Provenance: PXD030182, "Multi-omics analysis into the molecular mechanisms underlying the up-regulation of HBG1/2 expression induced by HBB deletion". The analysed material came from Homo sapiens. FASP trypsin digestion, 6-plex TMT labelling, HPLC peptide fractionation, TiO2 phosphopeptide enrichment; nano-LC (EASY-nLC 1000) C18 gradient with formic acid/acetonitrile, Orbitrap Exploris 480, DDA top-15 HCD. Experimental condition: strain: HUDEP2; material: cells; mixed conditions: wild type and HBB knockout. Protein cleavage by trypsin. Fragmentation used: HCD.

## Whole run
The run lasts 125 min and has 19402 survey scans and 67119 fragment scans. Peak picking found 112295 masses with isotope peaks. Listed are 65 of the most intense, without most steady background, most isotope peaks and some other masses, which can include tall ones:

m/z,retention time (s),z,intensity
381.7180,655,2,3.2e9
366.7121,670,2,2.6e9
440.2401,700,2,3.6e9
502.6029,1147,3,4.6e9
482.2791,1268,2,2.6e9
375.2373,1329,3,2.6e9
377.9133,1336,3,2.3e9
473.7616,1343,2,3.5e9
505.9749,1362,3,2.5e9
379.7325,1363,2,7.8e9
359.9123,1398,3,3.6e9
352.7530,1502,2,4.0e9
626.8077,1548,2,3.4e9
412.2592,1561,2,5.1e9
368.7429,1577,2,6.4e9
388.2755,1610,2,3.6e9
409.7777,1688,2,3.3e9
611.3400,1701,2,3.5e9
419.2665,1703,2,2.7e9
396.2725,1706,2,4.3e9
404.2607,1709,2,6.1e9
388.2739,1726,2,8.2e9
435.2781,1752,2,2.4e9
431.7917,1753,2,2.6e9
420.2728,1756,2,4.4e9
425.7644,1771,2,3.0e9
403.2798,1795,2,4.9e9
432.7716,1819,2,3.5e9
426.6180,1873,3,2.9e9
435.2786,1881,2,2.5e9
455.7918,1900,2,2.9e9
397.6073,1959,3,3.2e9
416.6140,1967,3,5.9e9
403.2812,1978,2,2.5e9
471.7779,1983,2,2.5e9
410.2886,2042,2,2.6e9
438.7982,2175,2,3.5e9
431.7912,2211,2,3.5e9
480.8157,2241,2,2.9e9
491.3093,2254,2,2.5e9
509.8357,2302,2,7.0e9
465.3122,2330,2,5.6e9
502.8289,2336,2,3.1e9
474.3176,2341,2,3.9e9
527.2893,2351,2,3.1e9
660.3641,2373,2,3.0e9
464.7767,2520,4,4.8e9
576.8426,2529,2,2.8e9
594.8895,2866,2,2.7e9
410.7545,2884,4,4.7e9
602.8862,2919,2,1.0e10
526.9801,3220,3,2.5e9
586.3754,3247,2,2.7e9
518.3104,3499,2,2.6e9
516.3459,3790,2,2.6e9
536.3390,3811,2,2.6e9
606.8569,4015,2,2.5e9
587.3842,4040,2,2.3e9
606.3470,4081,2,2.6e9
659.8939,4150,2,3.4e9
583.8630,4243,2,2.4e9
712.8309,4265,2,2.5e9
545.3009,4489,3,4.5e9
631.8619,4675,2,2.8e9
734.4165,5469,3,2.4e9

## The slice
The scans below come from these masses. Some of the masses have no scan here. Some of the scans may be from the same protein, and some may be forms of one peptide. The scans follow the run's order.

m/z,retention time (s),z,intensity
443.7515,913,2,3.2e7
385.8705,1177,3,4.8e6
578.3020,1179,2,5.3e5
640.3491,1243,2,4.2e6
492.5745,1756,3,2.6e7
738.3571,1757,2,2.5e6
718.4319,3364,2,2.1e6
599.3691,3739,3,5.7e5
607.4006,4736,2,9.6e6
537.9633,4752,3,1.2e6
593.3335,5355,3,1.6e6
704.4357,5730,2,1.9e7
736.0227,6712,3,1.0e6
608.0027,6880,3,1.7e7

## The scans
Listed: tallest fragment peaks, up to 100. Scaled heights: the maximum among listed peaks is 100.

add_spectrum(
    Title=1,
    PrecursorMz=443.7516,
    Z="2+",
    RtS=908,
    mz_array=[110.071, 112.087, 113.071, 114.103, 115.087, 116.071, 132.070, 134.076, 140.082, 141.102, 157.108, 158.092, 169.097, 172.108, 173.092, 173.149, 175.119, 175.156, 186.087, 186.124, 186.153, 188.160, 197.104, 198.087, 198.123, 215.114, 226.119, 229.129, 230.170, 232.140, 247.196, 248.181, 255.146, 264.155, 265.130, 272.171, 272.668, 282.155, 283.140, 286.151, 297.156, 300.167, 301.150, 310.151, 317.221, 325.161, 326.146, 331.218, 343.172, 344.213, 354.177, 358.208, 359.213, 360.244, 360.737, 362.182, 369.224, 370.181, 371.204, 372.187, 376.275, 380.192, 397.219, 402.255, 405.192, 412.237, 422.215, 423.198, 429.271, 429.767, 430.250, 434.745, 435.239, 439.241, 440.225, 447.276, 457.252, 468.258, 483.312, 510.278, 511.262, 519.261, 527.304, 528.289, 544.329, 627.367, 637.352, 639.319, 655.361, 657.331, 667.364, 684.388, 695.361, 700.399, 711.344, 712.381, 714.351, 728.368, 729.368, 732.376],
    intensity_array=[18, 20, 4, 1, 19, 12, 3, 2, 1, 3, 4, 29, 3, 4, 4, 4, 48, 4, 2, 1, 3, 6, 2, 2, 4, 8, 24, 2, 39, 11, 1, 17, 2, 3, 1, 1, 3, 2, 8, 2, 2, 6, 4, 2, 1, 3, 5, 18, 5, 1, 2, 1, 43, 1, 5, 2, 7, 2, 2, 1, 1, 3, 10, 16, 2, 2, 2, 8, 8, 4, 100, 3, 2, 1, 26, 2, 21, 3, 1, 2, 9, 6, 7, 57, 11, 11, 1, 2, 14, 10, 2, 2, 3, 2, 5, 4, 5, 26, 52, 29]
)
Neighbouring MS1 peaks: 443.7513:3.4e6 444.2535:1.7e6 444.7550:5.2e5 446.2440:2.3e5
Likeliest peptide: (+229.16)-EAGAPGR [unlikely]; (+229.16)-EAGPAGR [unlikely]
Two adjacent residues could be the other way round.
Peak annotations for the first candidate: 175.12 -> y1 | 232.14 -> y2 | 457.25 -> y5 | 229.13 -> y5^2+ | 528.29 -> y6 | 359.21 -> b1 | 430.25 -> b2 | 655.36 -> b5 | 712.38 -> b6 | 157.11 -> y1-H2O | 158.09 -> y1-NH3 | 215.11 -> y2-NH3 | 440.23 -> y5-NH3 | 511.26 -> y6-NH3 | 412.24 -> b2-H2O | 637.35 -> b5-H2O | 331.22 -> a1 | 402.26 -> a2 | 627.37 -> a5 | 684.39 -> a6 | 434.75 -> precursor-H2O^2+ | 435.24 -> precursor-NH3^2+ | 141.10 -> internal AP-CO | 169.10 -> internal AP | 226.12 -> internal GAP | 283.14 -> internal GAPG | 297.16 -> internal AGAP | 112.09 -> imm(R-NH3) | 230.17 -> cleaved tag

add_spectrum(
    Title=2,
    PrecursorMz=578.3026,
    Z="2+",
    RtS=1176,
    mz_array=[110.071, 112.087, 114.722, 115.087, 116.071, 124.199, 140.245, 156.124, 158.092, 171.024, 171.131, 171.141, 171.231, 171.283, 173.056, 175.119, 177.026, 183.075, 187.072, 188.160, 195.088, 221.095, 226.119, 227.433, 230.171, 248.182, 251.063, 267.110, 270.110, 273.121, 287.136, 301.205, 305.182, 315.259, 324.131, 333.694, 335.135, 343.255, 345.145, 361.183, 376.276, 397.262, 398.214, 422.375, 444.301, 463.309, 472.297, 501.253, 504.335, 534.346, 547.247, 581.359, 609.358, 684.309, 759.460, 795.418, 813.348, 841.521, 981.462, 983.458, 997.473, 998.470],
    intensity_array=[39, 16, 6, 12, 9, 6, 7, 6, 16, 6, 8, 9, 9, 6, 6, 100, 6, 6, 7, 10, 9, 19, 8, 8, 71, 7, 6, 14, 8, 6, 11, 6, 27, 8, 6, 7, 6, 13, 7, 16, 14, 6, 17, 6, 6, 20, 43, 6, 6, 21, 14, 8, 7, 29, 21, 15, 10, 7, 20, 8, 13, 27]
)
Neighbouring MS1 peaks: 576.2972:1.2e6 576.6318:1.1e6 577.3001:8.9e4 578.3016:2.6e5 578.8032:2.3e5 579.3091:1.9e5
Likeliest peptide: (+229.16)-LEHGEADR [confident]
Peak annotations: 175.12 -> y1 | 361.18 -> y3 | 547.25 -> y5 | 684.31 -> y6 | 813.35 -> y7 | 343.26 -> b1 | 472.30 -> b2 | 609.36 -> b3 | 333.69 -> b4^2+ | 795.42 -> b5 | 398.21 -> b5^2+ | 158.09 -> y1-NH3 | 273.12 -> y2-NH3 | 315.26 -> a1 | 444.30 -> a2 | 581.36 -> a3 | 187.07 -> internal GE | 195.09 -> internal HG | 267.11 -> internal EH | 324.13 -> internal EHG | 110.07 -> imm(H) | 112.09 -> imm(R-NH3) | 230.17 -> cleaved tag

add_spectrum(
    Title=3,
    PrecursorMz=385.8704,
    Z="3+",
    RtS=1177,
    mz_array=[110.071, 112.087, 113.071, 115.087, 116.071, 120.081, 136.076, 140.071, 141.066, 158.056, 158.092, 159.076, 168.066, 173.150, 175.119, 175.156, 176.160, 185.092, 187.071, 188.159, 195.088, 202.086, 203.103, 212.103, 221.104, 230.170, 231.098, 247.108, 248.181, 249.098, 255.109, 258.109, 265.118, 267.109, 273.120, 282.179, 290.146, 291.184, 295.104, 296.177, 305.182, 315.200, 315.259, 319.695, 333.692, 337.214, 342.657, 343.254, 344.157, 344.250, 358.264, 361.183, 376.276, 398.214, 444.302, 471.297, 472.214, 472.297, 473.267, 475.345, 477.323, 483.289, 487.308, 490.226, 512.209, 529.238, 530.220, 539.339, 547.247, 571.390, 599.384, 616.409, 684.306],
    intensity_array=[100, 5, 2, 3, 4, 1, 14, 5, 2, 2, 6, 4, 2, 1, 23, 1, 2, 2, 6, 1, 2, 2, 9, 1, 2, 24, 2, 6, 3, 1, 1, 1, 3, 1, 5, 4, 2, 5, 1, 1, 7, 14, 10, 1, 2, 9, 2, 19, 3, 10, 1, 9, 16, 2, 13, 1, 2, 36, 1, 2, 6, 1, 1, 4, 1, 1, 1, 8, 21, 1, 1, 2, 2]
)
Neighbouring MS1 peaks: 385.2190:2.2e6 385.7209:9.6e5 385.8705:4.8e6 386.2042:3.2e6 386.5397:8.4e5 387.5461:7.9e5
The same neutral mass as scan 2, at another charge and at about the same time. Recurring here: scan 2's b1, b2, b4^2+, b5^2+, y1, y3, y5 and y6.
Likeliest peptide: (+229.16)-LEHGEADR [confident]
Peak annotations: 175.12 -> y1 | 290.15 -> y2 | 361.18 -> y3 | 490.23 -> y4 | 547.25 -> y5 | 684.31 -> y6 | 342.66 -> y6^2+ | 343.25 -> b1 | 472.30 -> b2 | 305.18 -> b3^2+ | 333.69 -> b4^2+ | 398.21 -> b5^2+ | 158.09 -> y1-NH3 | 273.12 -> y2-NH3 | 344.16 -> y3-NH3 | 472.21 -> y4-H2O | 529.24 -> y5-H2O | 530.22 -> y5-NH3 | 265.12 -> y5-H2O^2+ | 296.18 -> b3-H2O^2+ | 315.26 -> a1 | 444.30 -> a2 | 159.08 -> internal GE-CO | 187.07 -> internal GE | 195.09 -> internal HG | 249.10 -> internal EH-H2O | 258.11 -> internal GEA | 267.11 -> internal EH | 110.07 -> imm(H) | 112.09 -> imm(R-NH3) | 230.17 -> cleaved tag

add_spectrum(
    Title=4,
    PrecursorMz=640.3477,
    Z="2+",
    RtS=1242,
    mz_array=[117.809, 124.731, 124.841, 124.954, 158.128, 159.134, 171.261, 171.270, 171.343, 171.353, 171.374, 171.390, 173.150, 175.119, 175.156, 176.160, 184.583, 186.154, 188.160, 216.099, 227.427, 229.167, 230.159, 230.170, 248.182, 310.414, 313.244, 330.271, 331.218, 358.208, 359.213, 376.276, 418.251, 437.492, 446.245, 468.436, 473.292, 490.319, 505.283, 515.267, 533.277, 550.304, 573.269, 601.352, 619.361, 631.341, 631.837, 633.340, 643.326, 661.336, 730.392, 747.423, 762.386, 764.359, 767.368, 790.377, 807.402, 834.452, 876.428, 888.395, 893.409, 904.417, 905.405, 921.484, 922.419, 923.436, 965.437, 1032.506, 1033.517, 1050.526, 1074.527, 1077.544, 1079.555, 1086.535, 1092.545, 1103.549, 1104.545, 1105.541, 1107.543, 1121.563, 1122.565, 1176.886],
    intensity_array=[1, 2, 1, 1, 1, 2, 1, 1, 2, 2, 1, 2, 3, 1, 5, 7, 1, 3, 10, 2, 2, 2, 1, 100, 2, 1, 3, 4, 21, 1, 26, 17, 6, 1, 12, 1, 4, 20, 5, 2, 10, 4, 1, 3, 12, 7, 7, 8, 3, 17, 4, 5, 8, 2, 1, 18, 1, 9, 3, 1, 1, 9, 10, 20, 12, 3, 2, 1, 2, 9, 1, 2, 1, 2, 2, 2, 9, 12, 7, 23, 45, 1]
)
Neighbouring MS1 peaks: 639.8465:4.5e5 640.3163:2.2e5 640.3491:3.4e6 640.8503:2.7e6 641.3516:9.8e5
Likeliest peptide: (+229.16)-ESSQENK(+229.16) [confident]
Peak annotations: 376.28 -> y1 | 490.32 -> y2 | 619.36 -> y3 | 747.42 -> y4 | 834.45 -> y5 | 921.48 -> y6 | 359.21 -> b1 | 446.25 -> b2 | 533.28 -> b3 | 661.34 -> b4 | 790.38 -> b5 | 904.42 -> b6 | 473.29 -> y2-NH3 | 601.35 -> y3-H2O | 730.39 -> y4-NH3 | 515.27 -> b3-H2O | 643.33 -> b4-H2O | 331.22 -> a1 | 418.25 -> a2 | 505.28 -> a3 | 633.34 -> a4 | 762.39 -> a5 | 876.43 -> a6 | 631.34 -> precursor-H2O^2+ | 631.84 -> precursor-NH3^2+ | 216.10 -> internal SQ | 230.17 -> cleaved tag

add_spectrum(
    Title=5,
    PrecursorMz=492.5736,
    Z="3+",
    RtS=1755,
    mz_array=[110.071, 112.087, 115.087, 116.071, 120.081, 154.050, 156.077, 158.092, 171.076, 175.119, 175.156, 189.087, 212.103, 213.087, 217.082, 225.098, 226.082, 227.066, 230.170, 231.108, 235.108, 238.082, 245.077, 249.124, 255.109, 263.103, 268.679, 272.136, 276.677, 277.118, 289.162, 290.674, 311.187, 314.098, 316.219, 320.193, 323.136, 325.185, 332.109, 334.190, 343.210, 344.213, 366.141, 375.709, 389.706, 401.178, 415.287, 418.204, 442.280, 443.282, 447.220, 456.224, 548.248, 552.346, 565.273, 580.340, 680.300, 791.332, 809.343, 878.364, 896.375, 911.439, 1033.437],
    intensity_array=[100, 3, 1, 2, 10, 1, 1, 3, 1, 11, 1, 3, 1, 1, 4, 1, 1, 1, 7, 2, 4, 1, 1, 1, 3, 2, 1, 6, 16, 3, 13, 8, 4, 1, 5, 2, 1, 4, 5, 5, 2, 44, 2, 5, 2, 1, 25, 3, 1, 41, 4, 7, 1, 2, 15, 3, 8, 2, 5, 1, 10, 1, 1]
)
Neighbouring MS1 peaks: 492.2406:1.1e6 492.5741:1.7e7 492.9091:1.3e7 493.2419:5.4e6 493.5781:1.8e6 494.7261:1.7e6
Likeliest peptide: (+229.16)-NVHSEDFENR [confident]
Peak annotations: 175.12 -> y1 | 289.16 -> y2 | 418.20 -> y3 | 565.27 -> y4 | 680.30 -> y5 | 809.34 -> y6 | 896.38 -> y7 | 1033.44 -> y8 | 344.21 -> b1 | 443.28 -> b2 | 580.34 -> b3 | 290.67 -> b3^2+ | 334.19 -> b4^2+ | 911.44 -> b6 | 456.22 -> b6^2+ | 158.09 -> y1-NH3 | 272.14 -> y2-NH3 | 401.18 -> y3-NH3 | 548.25 -> y4-NH3 | 791.33 -> y6-H2O | 878.36 -> y7-H2O | 325.19 -> b4-H2O^2+ | 389.71 -> b5-H2O^2+ | 447.22 -> b6-H2O^2+ | 316.22 -> a1 | 415.29 -> a2 | 552.35 -> a3 | 189.09 -> internal SE-CO | 217.08 -> internal SE | 225.10 -> internal HS | 227.07 -> internal ED-H2O | 235.11 -> internal DF-CO | 245.08 -> internal ED | 249.12 -> internal FE-CO | 263.10 -> internal DF | 277.12 -> internal FE | 314.10 -> internal SED-H2O | 332.11 -> internal SED | 110.07 -> imm(H) | 112.09 -> imm(R-NH3) | 120.08 -> imm(F) | 230.17 -> cleaved tag

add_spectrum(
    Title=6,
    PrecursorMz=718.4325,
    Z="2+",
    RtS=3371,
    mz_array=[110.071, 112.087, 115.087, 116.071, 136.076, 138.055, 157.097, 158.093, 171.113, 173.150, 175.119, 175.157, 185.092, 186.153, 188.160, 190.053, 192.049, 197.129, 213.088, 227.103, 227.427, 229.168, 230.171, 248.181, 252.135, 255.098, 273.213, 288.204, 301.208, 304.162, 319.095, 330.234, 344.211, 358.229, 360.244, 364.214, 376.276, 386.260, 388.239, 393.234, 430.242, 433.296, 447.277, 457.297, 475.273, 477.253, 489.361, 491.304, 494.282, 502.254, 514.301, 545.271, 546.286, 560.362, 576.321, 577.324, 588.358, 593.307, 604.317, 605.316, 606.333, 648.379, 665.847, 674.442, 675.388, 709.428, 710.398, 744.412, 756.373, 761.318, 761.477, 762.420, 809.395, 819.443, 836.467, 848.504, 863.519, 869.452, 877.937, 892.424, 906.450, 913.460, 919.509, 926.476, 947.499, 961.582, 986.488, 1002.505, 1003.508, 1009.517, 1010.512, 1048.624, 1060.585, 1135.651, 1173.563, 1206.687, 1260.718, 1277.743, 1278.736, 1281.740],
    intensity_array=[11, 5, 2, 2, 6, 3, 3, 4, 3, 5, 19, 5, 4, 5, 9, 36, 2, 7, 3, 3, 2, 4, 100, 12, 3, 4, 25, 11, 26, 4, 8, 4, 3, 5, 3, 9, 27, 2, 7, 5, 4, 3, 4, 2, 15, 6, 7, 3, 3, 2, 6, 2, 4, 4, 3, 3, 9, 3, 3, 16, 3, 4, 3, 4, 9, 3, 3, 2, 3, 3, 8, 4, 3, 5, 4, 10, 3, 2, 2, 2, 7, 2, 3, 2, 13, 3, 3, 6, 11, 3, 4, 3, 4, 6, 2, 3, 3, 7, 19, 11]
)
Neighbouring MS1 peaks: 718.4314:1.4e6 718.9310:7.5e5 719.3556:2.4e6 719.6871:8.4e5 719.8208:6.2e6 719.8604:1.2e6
Likeliest peptide: (+229.16)-ASSLSSGQLK(+229.16) [confident]
Peak annotations: 376.28 -> y1 | 489.36 -> y2 | 674.44 -> y4 | 761.48 -> y5 | 848.50 -> y6 | 961.58 -> y7 | 1048.62 -> y8 | 1135.65 -> y9 | 301.21 -> b1 | 388.24 -> b2 | 475.27 -> b3 | 588.36 -> b4 | 675.39 -> b5 | 762.42 -> b6 | 819.44 -> b7 | 947.50 -> b8 | 1060.59 -> b9 | 744.41 -> b6-H2O | 273.21 -> a1 | 360.24 -> a2 | 447.28 -> a3 | 560.36 -> a4 | 919.51 -> a8 | 709.43 -> precursor-H2O^2+ | 230.17 -> cleaved tag

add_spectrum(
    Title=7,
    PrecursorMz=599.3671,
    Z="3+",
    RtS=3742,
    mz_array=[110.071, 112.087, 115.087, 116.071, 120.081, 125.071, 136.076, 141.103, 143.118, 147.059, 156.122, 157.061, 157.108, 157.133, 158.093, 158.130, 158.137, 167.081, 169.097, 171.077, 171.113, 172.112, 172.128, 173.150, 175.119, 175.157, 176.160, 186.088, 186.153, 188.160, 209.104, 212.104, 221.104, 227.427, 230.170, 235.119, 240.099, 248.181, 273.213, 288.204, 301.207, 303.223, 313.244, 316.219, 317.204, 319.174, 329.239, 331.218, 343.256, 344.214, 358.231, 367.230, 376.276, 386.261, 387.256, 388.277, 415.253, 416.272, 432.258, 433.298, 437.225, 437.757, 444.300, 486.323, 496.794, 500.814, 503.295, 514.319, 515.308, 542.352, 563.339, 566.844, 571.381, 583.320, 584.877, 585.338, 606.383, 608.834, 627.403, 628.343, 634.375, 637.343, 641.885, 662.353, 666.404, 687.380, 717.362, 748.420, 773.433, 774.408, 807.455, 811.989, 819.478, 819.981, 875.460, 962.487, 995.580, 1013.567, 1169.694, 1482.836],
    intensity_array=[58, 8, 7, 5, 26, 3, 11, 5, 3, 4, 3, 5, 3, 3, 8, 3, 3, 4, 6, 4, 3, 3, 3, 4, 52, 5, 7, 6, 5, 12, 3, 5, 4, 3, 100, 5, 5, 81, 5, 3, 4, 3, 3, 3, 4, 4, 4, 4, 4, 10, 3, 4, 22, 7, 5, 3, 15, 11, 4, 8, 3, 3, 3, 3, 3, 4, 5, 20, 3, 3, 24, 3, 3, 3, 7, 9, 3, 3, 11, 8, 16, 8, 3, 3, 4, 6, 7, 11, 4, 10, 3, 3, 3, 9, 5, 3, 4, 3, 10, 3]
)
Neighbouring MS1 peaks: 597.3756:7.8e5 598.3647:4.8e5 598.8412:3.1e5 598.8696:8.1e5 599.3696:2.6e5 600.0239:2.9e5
Likeliest peptide: (+229.16)-NAVLPSK(+229.16)PLQDR [confident]
Peak annotations: 175.12 -> y1 | 628.34 -> y5 | 1169.69 -> y8 | 641.89 -> y9^2+ | 344.21 -> b1 | 415.25 -> b2 | 514.32 -> b3 | 627.40 -> b4 | 584.88 -> b7^2+ | 157.11 -> y1-H2O | 158.09 -> y1-NH3 | 316.22 -> a1 | 387.26 -> a2 | 486.32 -> a3 | 112.09 -> imm(R-NH3) | 230.17 -> cleaved tag

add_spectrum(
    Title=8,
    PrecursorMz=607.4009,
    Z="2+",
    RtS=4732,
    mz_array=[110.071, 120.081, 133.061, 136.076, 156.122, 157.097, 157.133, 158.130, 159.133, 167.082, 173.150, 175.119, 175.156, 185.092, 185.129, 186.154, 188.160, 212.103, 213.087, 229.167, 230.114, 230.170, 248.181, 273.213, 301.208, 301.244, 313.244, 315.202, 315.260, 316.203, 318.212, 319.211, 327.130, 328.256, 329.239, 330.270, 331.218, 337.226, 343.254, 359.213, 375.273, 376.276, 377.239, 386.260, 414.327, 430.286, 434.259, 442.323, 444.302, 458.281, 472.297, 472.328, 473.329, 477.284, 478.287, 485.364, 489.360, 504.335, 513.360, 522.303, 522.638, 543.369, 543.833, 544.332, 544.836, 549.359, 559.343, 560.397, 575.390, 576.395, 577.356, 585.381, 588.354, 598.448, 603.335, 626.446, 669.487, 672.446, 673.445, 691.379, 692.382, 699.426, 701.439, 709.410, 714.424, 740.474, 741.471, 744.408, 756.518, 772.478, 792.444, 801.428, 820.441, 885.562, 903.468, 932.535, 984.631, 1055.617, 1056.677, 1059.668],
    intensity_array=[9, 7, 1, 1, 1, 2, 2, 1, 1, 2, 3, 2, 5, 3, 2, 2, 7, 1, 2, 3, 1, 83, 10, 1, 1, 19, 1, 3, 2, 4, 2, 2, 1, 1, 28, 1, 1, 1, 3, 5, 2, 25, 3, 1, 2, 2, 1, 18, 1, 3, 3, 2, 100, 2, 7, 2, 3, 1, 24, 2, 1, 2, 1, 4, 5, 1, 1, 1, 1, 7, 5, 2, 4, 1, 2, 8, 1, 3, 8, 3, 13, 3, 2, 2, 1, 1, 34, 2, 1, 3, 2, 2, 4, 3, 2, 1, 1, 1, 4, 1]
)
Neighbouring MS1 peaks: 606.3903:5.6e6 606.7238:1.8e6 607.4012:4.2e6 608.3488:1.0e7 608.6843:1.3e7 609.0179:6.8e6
Likeliest peptide: (+229.16)-VLALDPK(+229.16) [probable]; (+229.16)-VLAIDPK(+229.16) [unlikely]
Mass alone cannot separate the I and L versions.
Peak annotations for the first candidate: 376.28 -> y1 | 473.33 -> y2 | 588.35 -> y3 | 701.44 -> y4 | 772.48 -> y5 | 885.56 -> y6 | 329.24 -> b1 | 442.32 -> b2 | 513.36 -> b3 | 626.45 -> b4 | 741.47 -> b5 | 301.24 -> a1 | 414.33 -> a2 | 485.36 -> a3 | 598.45 -> a4 | 157.13 -> internal LA-CO | 185.09 -> internal DP-CO | 185.13 -> internal LA | 213.09 -> internal DP | 230.17 -> cleaved tag
Likely interfering peptide: (+229.16)-FTVDQTQTPSLK(+229.16), charge 3, m/z 608.35; its peaks: 478.29 -> b2 | 489.36 -> y2 | 576.40 -> y3 | 577.36 -> b3 | 673.45 -> y4 | 692.38 -> b4 | 820.44 -> b5

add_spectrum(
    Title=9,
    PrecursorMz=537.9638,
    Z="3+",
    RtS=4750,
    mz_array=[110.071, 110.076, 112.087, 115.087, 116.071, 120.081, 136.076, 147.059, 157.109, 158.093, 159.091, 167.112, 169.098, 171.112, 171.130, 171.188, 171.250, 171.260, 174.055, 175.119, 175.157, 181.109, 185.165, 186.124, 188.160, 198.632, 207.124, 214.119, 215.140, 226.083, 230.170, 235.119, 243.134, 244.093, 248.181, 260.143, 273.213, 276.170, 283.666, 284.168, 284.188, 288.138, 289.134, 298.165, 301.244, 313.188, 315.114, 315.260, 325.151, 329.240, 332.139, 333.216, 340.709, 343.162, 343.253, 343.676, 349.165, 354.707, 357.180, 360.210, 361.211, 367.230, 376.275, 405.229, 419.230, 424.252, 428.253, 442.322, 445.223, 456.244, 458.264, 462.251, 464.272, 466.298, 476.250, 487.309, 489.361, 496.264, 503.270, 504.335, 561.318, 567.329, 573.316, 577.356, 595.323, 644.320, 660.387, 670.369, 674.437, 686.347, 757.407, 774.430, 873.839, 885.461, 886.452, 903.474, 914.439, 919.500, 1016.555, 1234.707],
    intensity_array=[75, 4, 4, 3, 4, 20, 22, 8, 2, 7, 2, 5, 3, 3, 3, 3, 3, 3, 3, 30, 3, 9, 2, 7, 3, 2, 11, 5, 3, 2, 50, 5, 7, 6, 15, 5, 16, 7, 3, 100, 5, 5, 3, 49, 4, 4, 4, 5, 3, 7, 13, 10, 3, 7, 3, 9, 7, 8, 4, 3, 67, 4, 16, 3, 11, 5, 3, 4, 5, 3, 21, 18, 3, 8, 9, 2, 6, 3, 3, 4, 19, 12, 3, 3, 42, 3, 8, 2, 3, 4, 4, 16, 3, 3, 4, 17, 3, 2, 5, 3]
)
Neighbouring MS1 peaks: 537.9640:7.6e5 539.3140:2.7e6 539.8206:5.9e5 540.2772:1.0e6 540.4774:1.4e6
Likeliest peptide: [+229.1629]-MPHLENVVLC[+71.0371]R via the M+1 peak [probable]
Peak annotations: 175.12 -> y1 | 349.17 -> y2 | 462.25 -> y3 | 561.32 -> y4 | 660.39 -> y5 | 774.43 -> y6 | 903.47 -> y7 | 1016.56 -> y8 | 361.21 -> b1 | 458.26 -> b2 | 595.32 -> b3 | 298.17 -> b3^2+ | 354.71 -> b4^2+ | 419.23 -> b5^2+ | 476.25 -> b6^2+ | 157.11 -> y1-H2O | 158.09 -> y1-NH3 | 332.14 -> y2-NH3 | 445.22 -> y3-NH3 | 757.41 -> y6-NH3 | 885.46 -> y7-H2O | 886.45 -> y7-NH3 | 333.22 -> a1 | 567.33 -> a3 | 186.12 -> internal NV-CO | 207.12 -> internal PH-CO | 214.12 -> internal NV | 215.14 -> internal LE-CO | 226.08 -> internal EN-H2O | 235.12 -> internal PH | 243.13 -> internal LE | 244.09 -> internal EN | 260.14 -> internal LC[+71.0371]-CO | 288.14 -> internal LC[+71.0371] | 313.19 -> internal NVV | 325.15 -> internal ENV-H2O | 343.16 -> internal ENV | 357.18 -> internal LEN | 456.24 -> internal LENV | 110.07 -> imm(H) | 112.09 -> imm(R-NH3) | 230.17 -> cleaved tag

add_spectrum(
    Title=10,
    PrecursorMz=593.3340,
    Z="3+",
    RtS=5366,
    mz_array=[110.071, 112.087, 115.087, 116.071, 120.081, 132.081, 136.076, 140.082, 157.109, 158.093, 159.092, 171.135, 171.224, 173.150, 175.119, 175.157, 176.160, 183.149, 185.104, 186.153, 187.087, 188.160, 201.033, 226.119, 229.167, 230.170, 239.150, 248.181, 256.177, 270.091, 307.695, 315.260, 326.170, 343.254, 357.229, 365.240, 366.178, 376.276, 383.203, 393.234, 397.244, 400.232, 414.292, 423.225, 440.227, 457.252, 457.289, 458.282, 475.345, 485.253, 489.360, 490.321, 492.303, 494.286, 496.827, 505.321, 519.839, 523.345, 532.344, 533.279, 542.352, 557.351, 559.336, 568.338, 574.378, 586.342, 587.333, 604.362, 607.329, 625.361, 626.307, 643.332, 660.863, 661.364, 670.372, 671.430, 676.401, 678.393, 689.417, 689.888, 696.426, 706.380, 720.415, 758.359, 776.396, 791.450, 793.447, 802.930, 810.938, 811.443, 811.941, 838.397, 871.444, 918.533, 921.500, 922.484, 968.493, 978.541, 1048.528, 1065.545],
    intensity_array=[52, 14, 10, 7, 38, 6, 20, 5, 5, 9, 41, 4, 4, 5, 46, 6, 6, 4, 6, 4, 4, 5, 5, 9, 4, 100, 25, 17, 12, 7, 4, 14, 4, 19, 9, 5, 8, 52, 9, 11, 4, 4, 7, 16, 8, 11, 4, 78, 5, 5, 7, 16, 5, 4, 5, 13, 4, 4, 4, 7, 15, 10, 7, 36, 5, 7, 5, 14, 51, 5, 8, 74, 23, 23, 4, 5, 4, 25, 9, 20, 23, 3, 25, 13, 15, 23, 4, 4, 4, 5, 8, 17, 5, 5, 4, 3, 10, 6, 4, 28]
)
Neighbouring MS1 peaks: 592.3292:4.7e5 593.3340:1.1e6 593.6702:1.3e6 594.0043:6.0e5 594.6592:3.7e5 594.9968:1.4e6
Likeliest peptide: (+229.16)-IDVRPPLDWGPQR [confident]
Peak annotations: 175.12 -> y1 | 400.23 -> y3 | 457.25 -> y4 | 643.33 -> y5 | 758.36 -> y6 | 871.44 -> y7 | 968.49 -> y8 | 1065.55 -> y9 | 533.28 -> y9^2+ | 660.86 -> y11^2+ | 343.25 -> b1 | 458.28 -> b2 | 557.35 -> b3 | 357.23 -> b4^2+ | 568.34 -> b8^2+ | 689.89 -> b10^2+ | 157.11 -> y1-H2O | 158.09 -> y1-NH3 | 383.20 -> y3-NH3 | 440.23 -> y4-NH3 | 626.31 -> y5-NH3 | 1048.53 -> y9-NH3 | 696.43 -> b4-NH3 | 397.24 -> b5-NH3^2+ | 559.34 -> b8-H2O^2+ | 315.26 -> a1 | 587.33 -> precursor-H2O^3+ | 326.17 -> internal PLD | 423.23 -> internal PPLD | 112.09 -> imm(R-NH3) | 159.09 -> imm(W) | 230.17 -> cleaved tag | 661.36 -> y11^2+ iso1

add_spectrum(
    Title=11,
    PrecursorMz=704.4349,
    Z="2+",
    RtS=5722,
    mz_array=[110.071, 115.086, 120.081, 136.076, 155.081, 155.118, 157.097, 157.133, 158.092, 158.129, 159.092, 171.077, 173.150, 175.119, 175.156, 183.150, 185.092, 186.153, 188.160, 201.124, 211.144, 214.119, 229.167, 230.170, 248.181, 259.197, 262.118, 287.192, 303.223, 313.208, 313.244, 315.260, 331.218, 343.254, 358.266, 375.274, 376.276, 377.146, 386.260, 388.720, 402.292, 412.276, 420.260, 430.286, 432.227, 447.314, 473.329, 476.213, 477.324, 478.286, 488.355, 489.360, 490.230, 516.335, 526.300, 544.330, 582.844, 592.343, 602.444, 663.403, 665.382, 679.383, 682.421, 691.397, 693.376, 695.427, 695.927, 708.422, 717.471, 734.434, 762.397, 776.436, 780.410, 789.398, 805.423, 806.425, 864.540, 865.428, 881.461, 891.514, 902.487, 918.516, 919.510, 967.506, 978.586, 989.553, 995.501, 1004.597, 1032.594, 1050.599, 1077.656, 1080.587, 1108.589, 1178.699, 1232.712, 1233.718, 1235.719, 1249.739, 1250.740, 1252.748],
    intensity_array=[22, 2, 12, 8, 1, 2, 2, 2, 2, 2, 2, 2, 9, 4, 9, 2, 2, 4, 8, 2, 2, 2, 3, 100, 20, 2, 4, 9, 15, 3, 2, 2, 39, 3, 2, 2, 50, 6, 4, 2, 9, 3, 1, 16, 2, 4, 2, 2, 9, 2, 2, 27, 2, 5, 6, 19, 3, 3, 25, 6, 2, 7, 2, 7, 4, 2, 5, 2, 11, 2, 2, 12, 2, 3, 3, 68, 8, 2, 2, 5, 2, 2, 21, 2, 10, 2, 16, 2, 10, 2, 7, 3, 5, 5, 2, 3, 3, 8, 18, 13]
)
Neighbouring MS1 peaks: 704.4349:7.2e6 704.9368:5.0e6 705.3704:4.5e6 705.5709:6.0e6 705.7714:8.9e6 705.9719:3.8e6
Likeliest peptide: (+229.16)-TVNFDIIK(+229.16) [confident]
Peak annotations: 376.28 -> y1 | 489.36 -> y2 | 602.44 -> y3 | 717.47 -> y4 | 864.54 -> y5 | 978.59 -> y6 | 1077.66 -> y7 | 331.22 -> b1 | 430.29 -> b2 | 544.33 -> b3 | 691.40 -> b4 | 806.43 -> b5 | 919.51 -> b6 | 1032.59 -> b7 | 358.27 -> y1-H2O | 412.28 -> b2-H2O | 789.40 -> b5-NH3 | 902.49 -> b6-NH3 | 303.22 -> a1 | 402.29 -> a2 | 516.34 -> a3 | 663.40 -> a4 | 891.51 -> a6 | 1004.60 -> a7 | 695.43 -> precursor-H2O^2+ | 695.93 -> precursor-NH3^2+ | 214.12 -> internal VN | 262.12 -> internal NF | 377.15 -> internal NFD | 476.21 -> internal VNFD | 490.23 -> internal NFDI | 120.08 -> imm(F) | 230.17 -> cleaved tag
Likely interfering peptide: (+229.16)-TFNTSTGGLLLPSDTK(+229.16), charge 3, m/z 704.07; its peaks: 477.32 -> y2 | 478.29 -> b2 | 679.38 -> y4 | 693.38 -> b4 | 776.44 -> y5 | 780.41 -> b5 | 881.46 -> b6 | 995.50 -> b8 | 1108.59 -> b9

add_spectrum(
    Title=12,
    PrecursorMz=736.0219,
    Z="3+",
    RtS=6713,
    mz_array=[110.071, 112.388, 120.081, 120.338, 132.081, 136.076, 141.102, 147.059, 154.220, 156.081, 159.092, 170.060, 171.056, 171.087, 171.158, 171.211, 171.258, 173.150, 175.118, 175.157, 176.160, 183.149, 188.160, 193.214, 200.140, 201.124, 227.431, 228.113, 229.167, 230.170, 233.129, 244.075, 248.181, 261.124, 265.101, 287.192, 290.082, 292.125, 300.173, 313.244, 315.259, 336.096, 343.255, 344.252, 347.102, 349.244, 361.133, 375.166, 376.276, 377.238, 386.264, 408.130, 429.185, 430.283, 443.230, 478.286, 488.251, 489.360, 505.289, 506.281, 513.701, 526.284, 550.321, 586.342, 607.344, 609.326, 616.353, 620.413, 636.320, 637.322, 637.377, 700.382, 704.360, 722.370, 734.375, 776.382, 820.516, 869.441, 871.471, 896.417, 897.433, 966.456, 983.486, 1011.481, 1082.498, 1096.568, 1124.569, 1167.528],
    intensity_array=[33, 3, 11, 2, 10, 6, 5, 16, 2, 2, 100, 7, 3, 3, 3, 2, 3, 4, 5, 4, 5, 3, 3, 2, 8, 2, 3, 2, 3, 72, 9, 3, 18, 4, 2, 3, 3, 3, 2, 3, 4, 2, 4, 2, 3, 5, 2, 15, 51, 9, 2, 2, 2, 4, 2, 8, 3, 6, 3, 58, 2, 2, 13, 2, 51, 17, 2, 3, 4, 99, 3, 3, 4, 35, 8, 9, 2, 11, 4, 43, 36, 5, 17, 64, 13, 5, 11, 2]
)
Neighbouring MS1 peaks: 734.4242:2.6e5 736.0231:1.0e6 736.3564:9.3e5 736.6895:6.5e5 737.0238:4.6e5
Likeliest peptide: [+229.1629]-FEMPYNIWC[+71.0371]DGC[+71.0371]K[+229.1629] [probable]
Peak annotations: 376.28 -> y1 | 550.32 -> y2 | 607.34 -> y3 | 722.37 -> y4 | 896.42 -> y5 | 1082.50 -> y6 | 377.24 -> b1 | 506.28 -> b2 | 637.32 -> b3 | 734.38 -> b4 | 897.43 -> b5 | 1011.48 -> b6 | 1124.57 -> b7 | 704.36 -> y4-H2O | 349.24 -> a1 | 478.29 -> a2 | 609.33 -> a3 | 869.44 -> a5 | 983.49 -> a6 | 1096.57 -> a7 | 233.13 -> internal PY-CO | 261.12 -> internal PY | 290.08 -> internal C[+71.0371]D | 300.17 -> internal IW | 347.10 -> internal C[+71.0371]DG | 361.13 -> internal WC[+71.0371] | 375.17 -> internal PYN | 488.25 -> internal PYNI | 120.08 -> imm(F) | 136.08 -> imm(Y) | 159.09 -> imm(W) | 230.17 -> cleaved tag

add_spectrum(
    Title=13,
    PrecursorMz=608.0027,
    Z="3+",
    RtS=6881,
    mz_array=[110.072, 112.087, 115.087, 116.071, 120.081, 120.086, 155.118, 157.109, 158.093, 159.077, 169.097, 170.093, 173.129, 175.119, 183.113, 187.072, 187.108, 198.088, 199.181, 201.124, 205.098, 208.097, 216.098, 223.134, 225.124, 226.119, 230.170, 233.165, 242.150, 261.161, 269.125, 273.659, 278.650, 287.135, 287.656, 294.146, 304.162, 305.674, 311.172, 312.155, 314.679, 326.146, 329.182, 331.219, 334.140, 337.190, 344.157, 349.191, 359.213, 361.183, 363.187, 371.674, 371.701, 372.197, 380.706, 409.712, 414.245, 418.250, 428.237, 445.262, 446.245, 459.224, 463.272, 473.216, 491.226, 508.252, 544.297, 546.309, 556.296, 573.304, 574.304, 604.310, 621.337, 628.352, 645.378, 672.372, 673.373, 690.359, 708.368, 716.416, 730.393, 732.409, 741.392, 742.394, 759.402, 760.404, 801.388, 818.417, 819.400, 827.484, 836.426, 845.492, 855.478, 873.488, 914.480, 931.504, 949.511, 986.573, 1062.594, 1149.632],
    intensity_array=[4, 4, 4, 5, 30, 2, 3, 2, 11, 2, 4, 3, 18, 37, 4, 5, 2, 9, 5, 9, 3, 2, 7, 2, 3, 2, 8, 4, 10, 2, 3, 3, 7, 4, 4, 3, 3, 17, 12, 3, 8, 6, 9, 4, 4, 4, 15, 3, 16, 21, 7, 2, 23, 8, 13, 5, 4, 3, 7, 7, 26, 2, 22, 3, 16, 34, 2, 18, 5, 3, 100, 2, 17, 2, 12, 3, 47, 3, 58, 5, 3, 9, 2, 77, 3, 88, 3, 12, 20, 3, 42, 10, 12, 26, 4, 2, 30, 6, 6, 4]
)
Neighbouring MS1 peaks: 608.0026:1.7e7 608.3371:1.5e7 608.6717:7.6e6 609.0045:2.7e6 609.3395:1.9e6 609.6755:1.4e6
Likeliest peptide: (+229.16)-ESQVSILQSLFGER [confident]
Peak annotations: 175.12 -> y1 | 304.16 -> y2 | 361.18 -> y3 | 508.25 -> y4 | 621.34 -> y5 | 311.17 -> y5^2+ | 708.37 -> y6 | 836.43 -> y7 | 949.51 -> y8 | 1062.59 -> y9 | 1149.63 -> y10 | 359.21 -> b1 | 446.25 -> b2 | 574.30 -> b3 | 673.37 -> b4 | 760.40 -> b5 | 873.49 -> b6 | 986.57 -> b7 | 157.11 -> y1-H2O | 158.09 -> y1-NH3 | 287.14 -> y2-NH3 | 344.16 -> y3-NH3 | 491.23 -> y4-NH3 | 604.31 -> y5-NH3 | 690.36 -> y6-H2O | 818.42 -> y7-H2O | 819.40 -> y7-NH3 | 409.71 -> y7-H2O^2+ | 931.50 -> y8-H2O | 428.24 -> b2-H2O | 556.30 -> b3-H2O | 742.39 -> b5-H2O | 855.48 -> b6-H2O | 331.22 -> a1 | 418.25 -> a2 | 546.31 -> a3 | 645.38 -> a4 | 732.41 -> a5 | 845.49 -> a6 | 159.08 -> internal GE-CO | 169.10 -> internal VS-H2O | 173.13 -> internal SI-CO | 183.11 -> internal SI-H2O | 187.07 -> internal GE | 187.11 -> internal VS | 198.09 -> internal SQ-H2O | 201.12 -> internal SI | 205.10 -> internal FG | 216.10 -> internal SQ | 233.17 -> internal LF-CO | 242.15 -> internal LQ | 261.16 -> internal LF | 329.18 -> internal LQS | 334.14 -> internal FGE | 112.09 -> imm(R-NH3) | 120.08 -> imm(F) | 230.17 -> cleaved tag

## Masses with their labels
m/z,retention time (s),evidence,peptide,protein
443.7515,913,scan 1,(+229.16)-EAGAPGR (only a guess),"PLEKHA4, if the peptide is right"
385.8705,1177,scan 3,(+229.16)-LEHGEADR,YJU2B
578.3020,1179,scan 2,(+229.16)-LEHGEADR,YJU2B
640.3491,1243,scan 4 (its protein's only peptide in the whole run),(+229.16)-ESSQENK(+229.16),TVP23B (or a close relative) (rests on one peptide)
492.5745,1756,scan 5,(+229.16)-NVHSEDFENR,ADNP
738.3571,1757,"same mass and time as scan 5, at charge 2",(+229.16)-NVHSEDFENR,ADNP
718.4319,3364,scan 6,(+229.16)-ASSLSSGQLK(+229.16),ADNP
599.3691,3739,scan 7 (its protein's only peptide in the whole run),(+229.16)-NAVLPSK(+229.16)PLQDR,ZBTB21 (rests on one peptide)
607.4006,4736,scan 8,(+229.16)-VLALDPK(+229.16),ADNP (or a close relative)
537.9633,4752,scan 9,[+229.1629]-MPHLENVVLC[+71.0371]R via the M+1 peak,ORC5
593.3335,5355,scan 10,(+229.16)-IDVRPPLDWGPQR,PLEKHA4
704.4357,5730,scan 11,(+229.16)-TVNFDIIK(+229.16),ORC5
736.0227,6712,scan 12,[+229.1629]-FEMPYNIWC[+71.0371]DGC[+71.0371]K[+229.1629],YJU2B
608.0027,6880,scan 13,(+229.16)-ESQVSILQSLFGER,ORC5

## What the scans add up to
- Scans 2, 3 and 12: 2 peptides of Probable splicing factor YJU2B (YJU2B, P13994). These scans cover residues 48-60 and 149-156 of its 396 residues.
- Scans 5, 6 and 8: 3 peptides of Activity-dependent neuroprotector homeobox protein (ADNP, Q9H2P0). These scans cover residues 95-104, 399-408 and 751-757 of its 1102 residues. 1 of the peptides could also come from a close relative.
- Scans 9, 11 and 13: 3 peptides of Origin recognition complex subunit 5 (ORC5, O43913). These scans cover residues 1-25 and 422-429 of its 435 residues.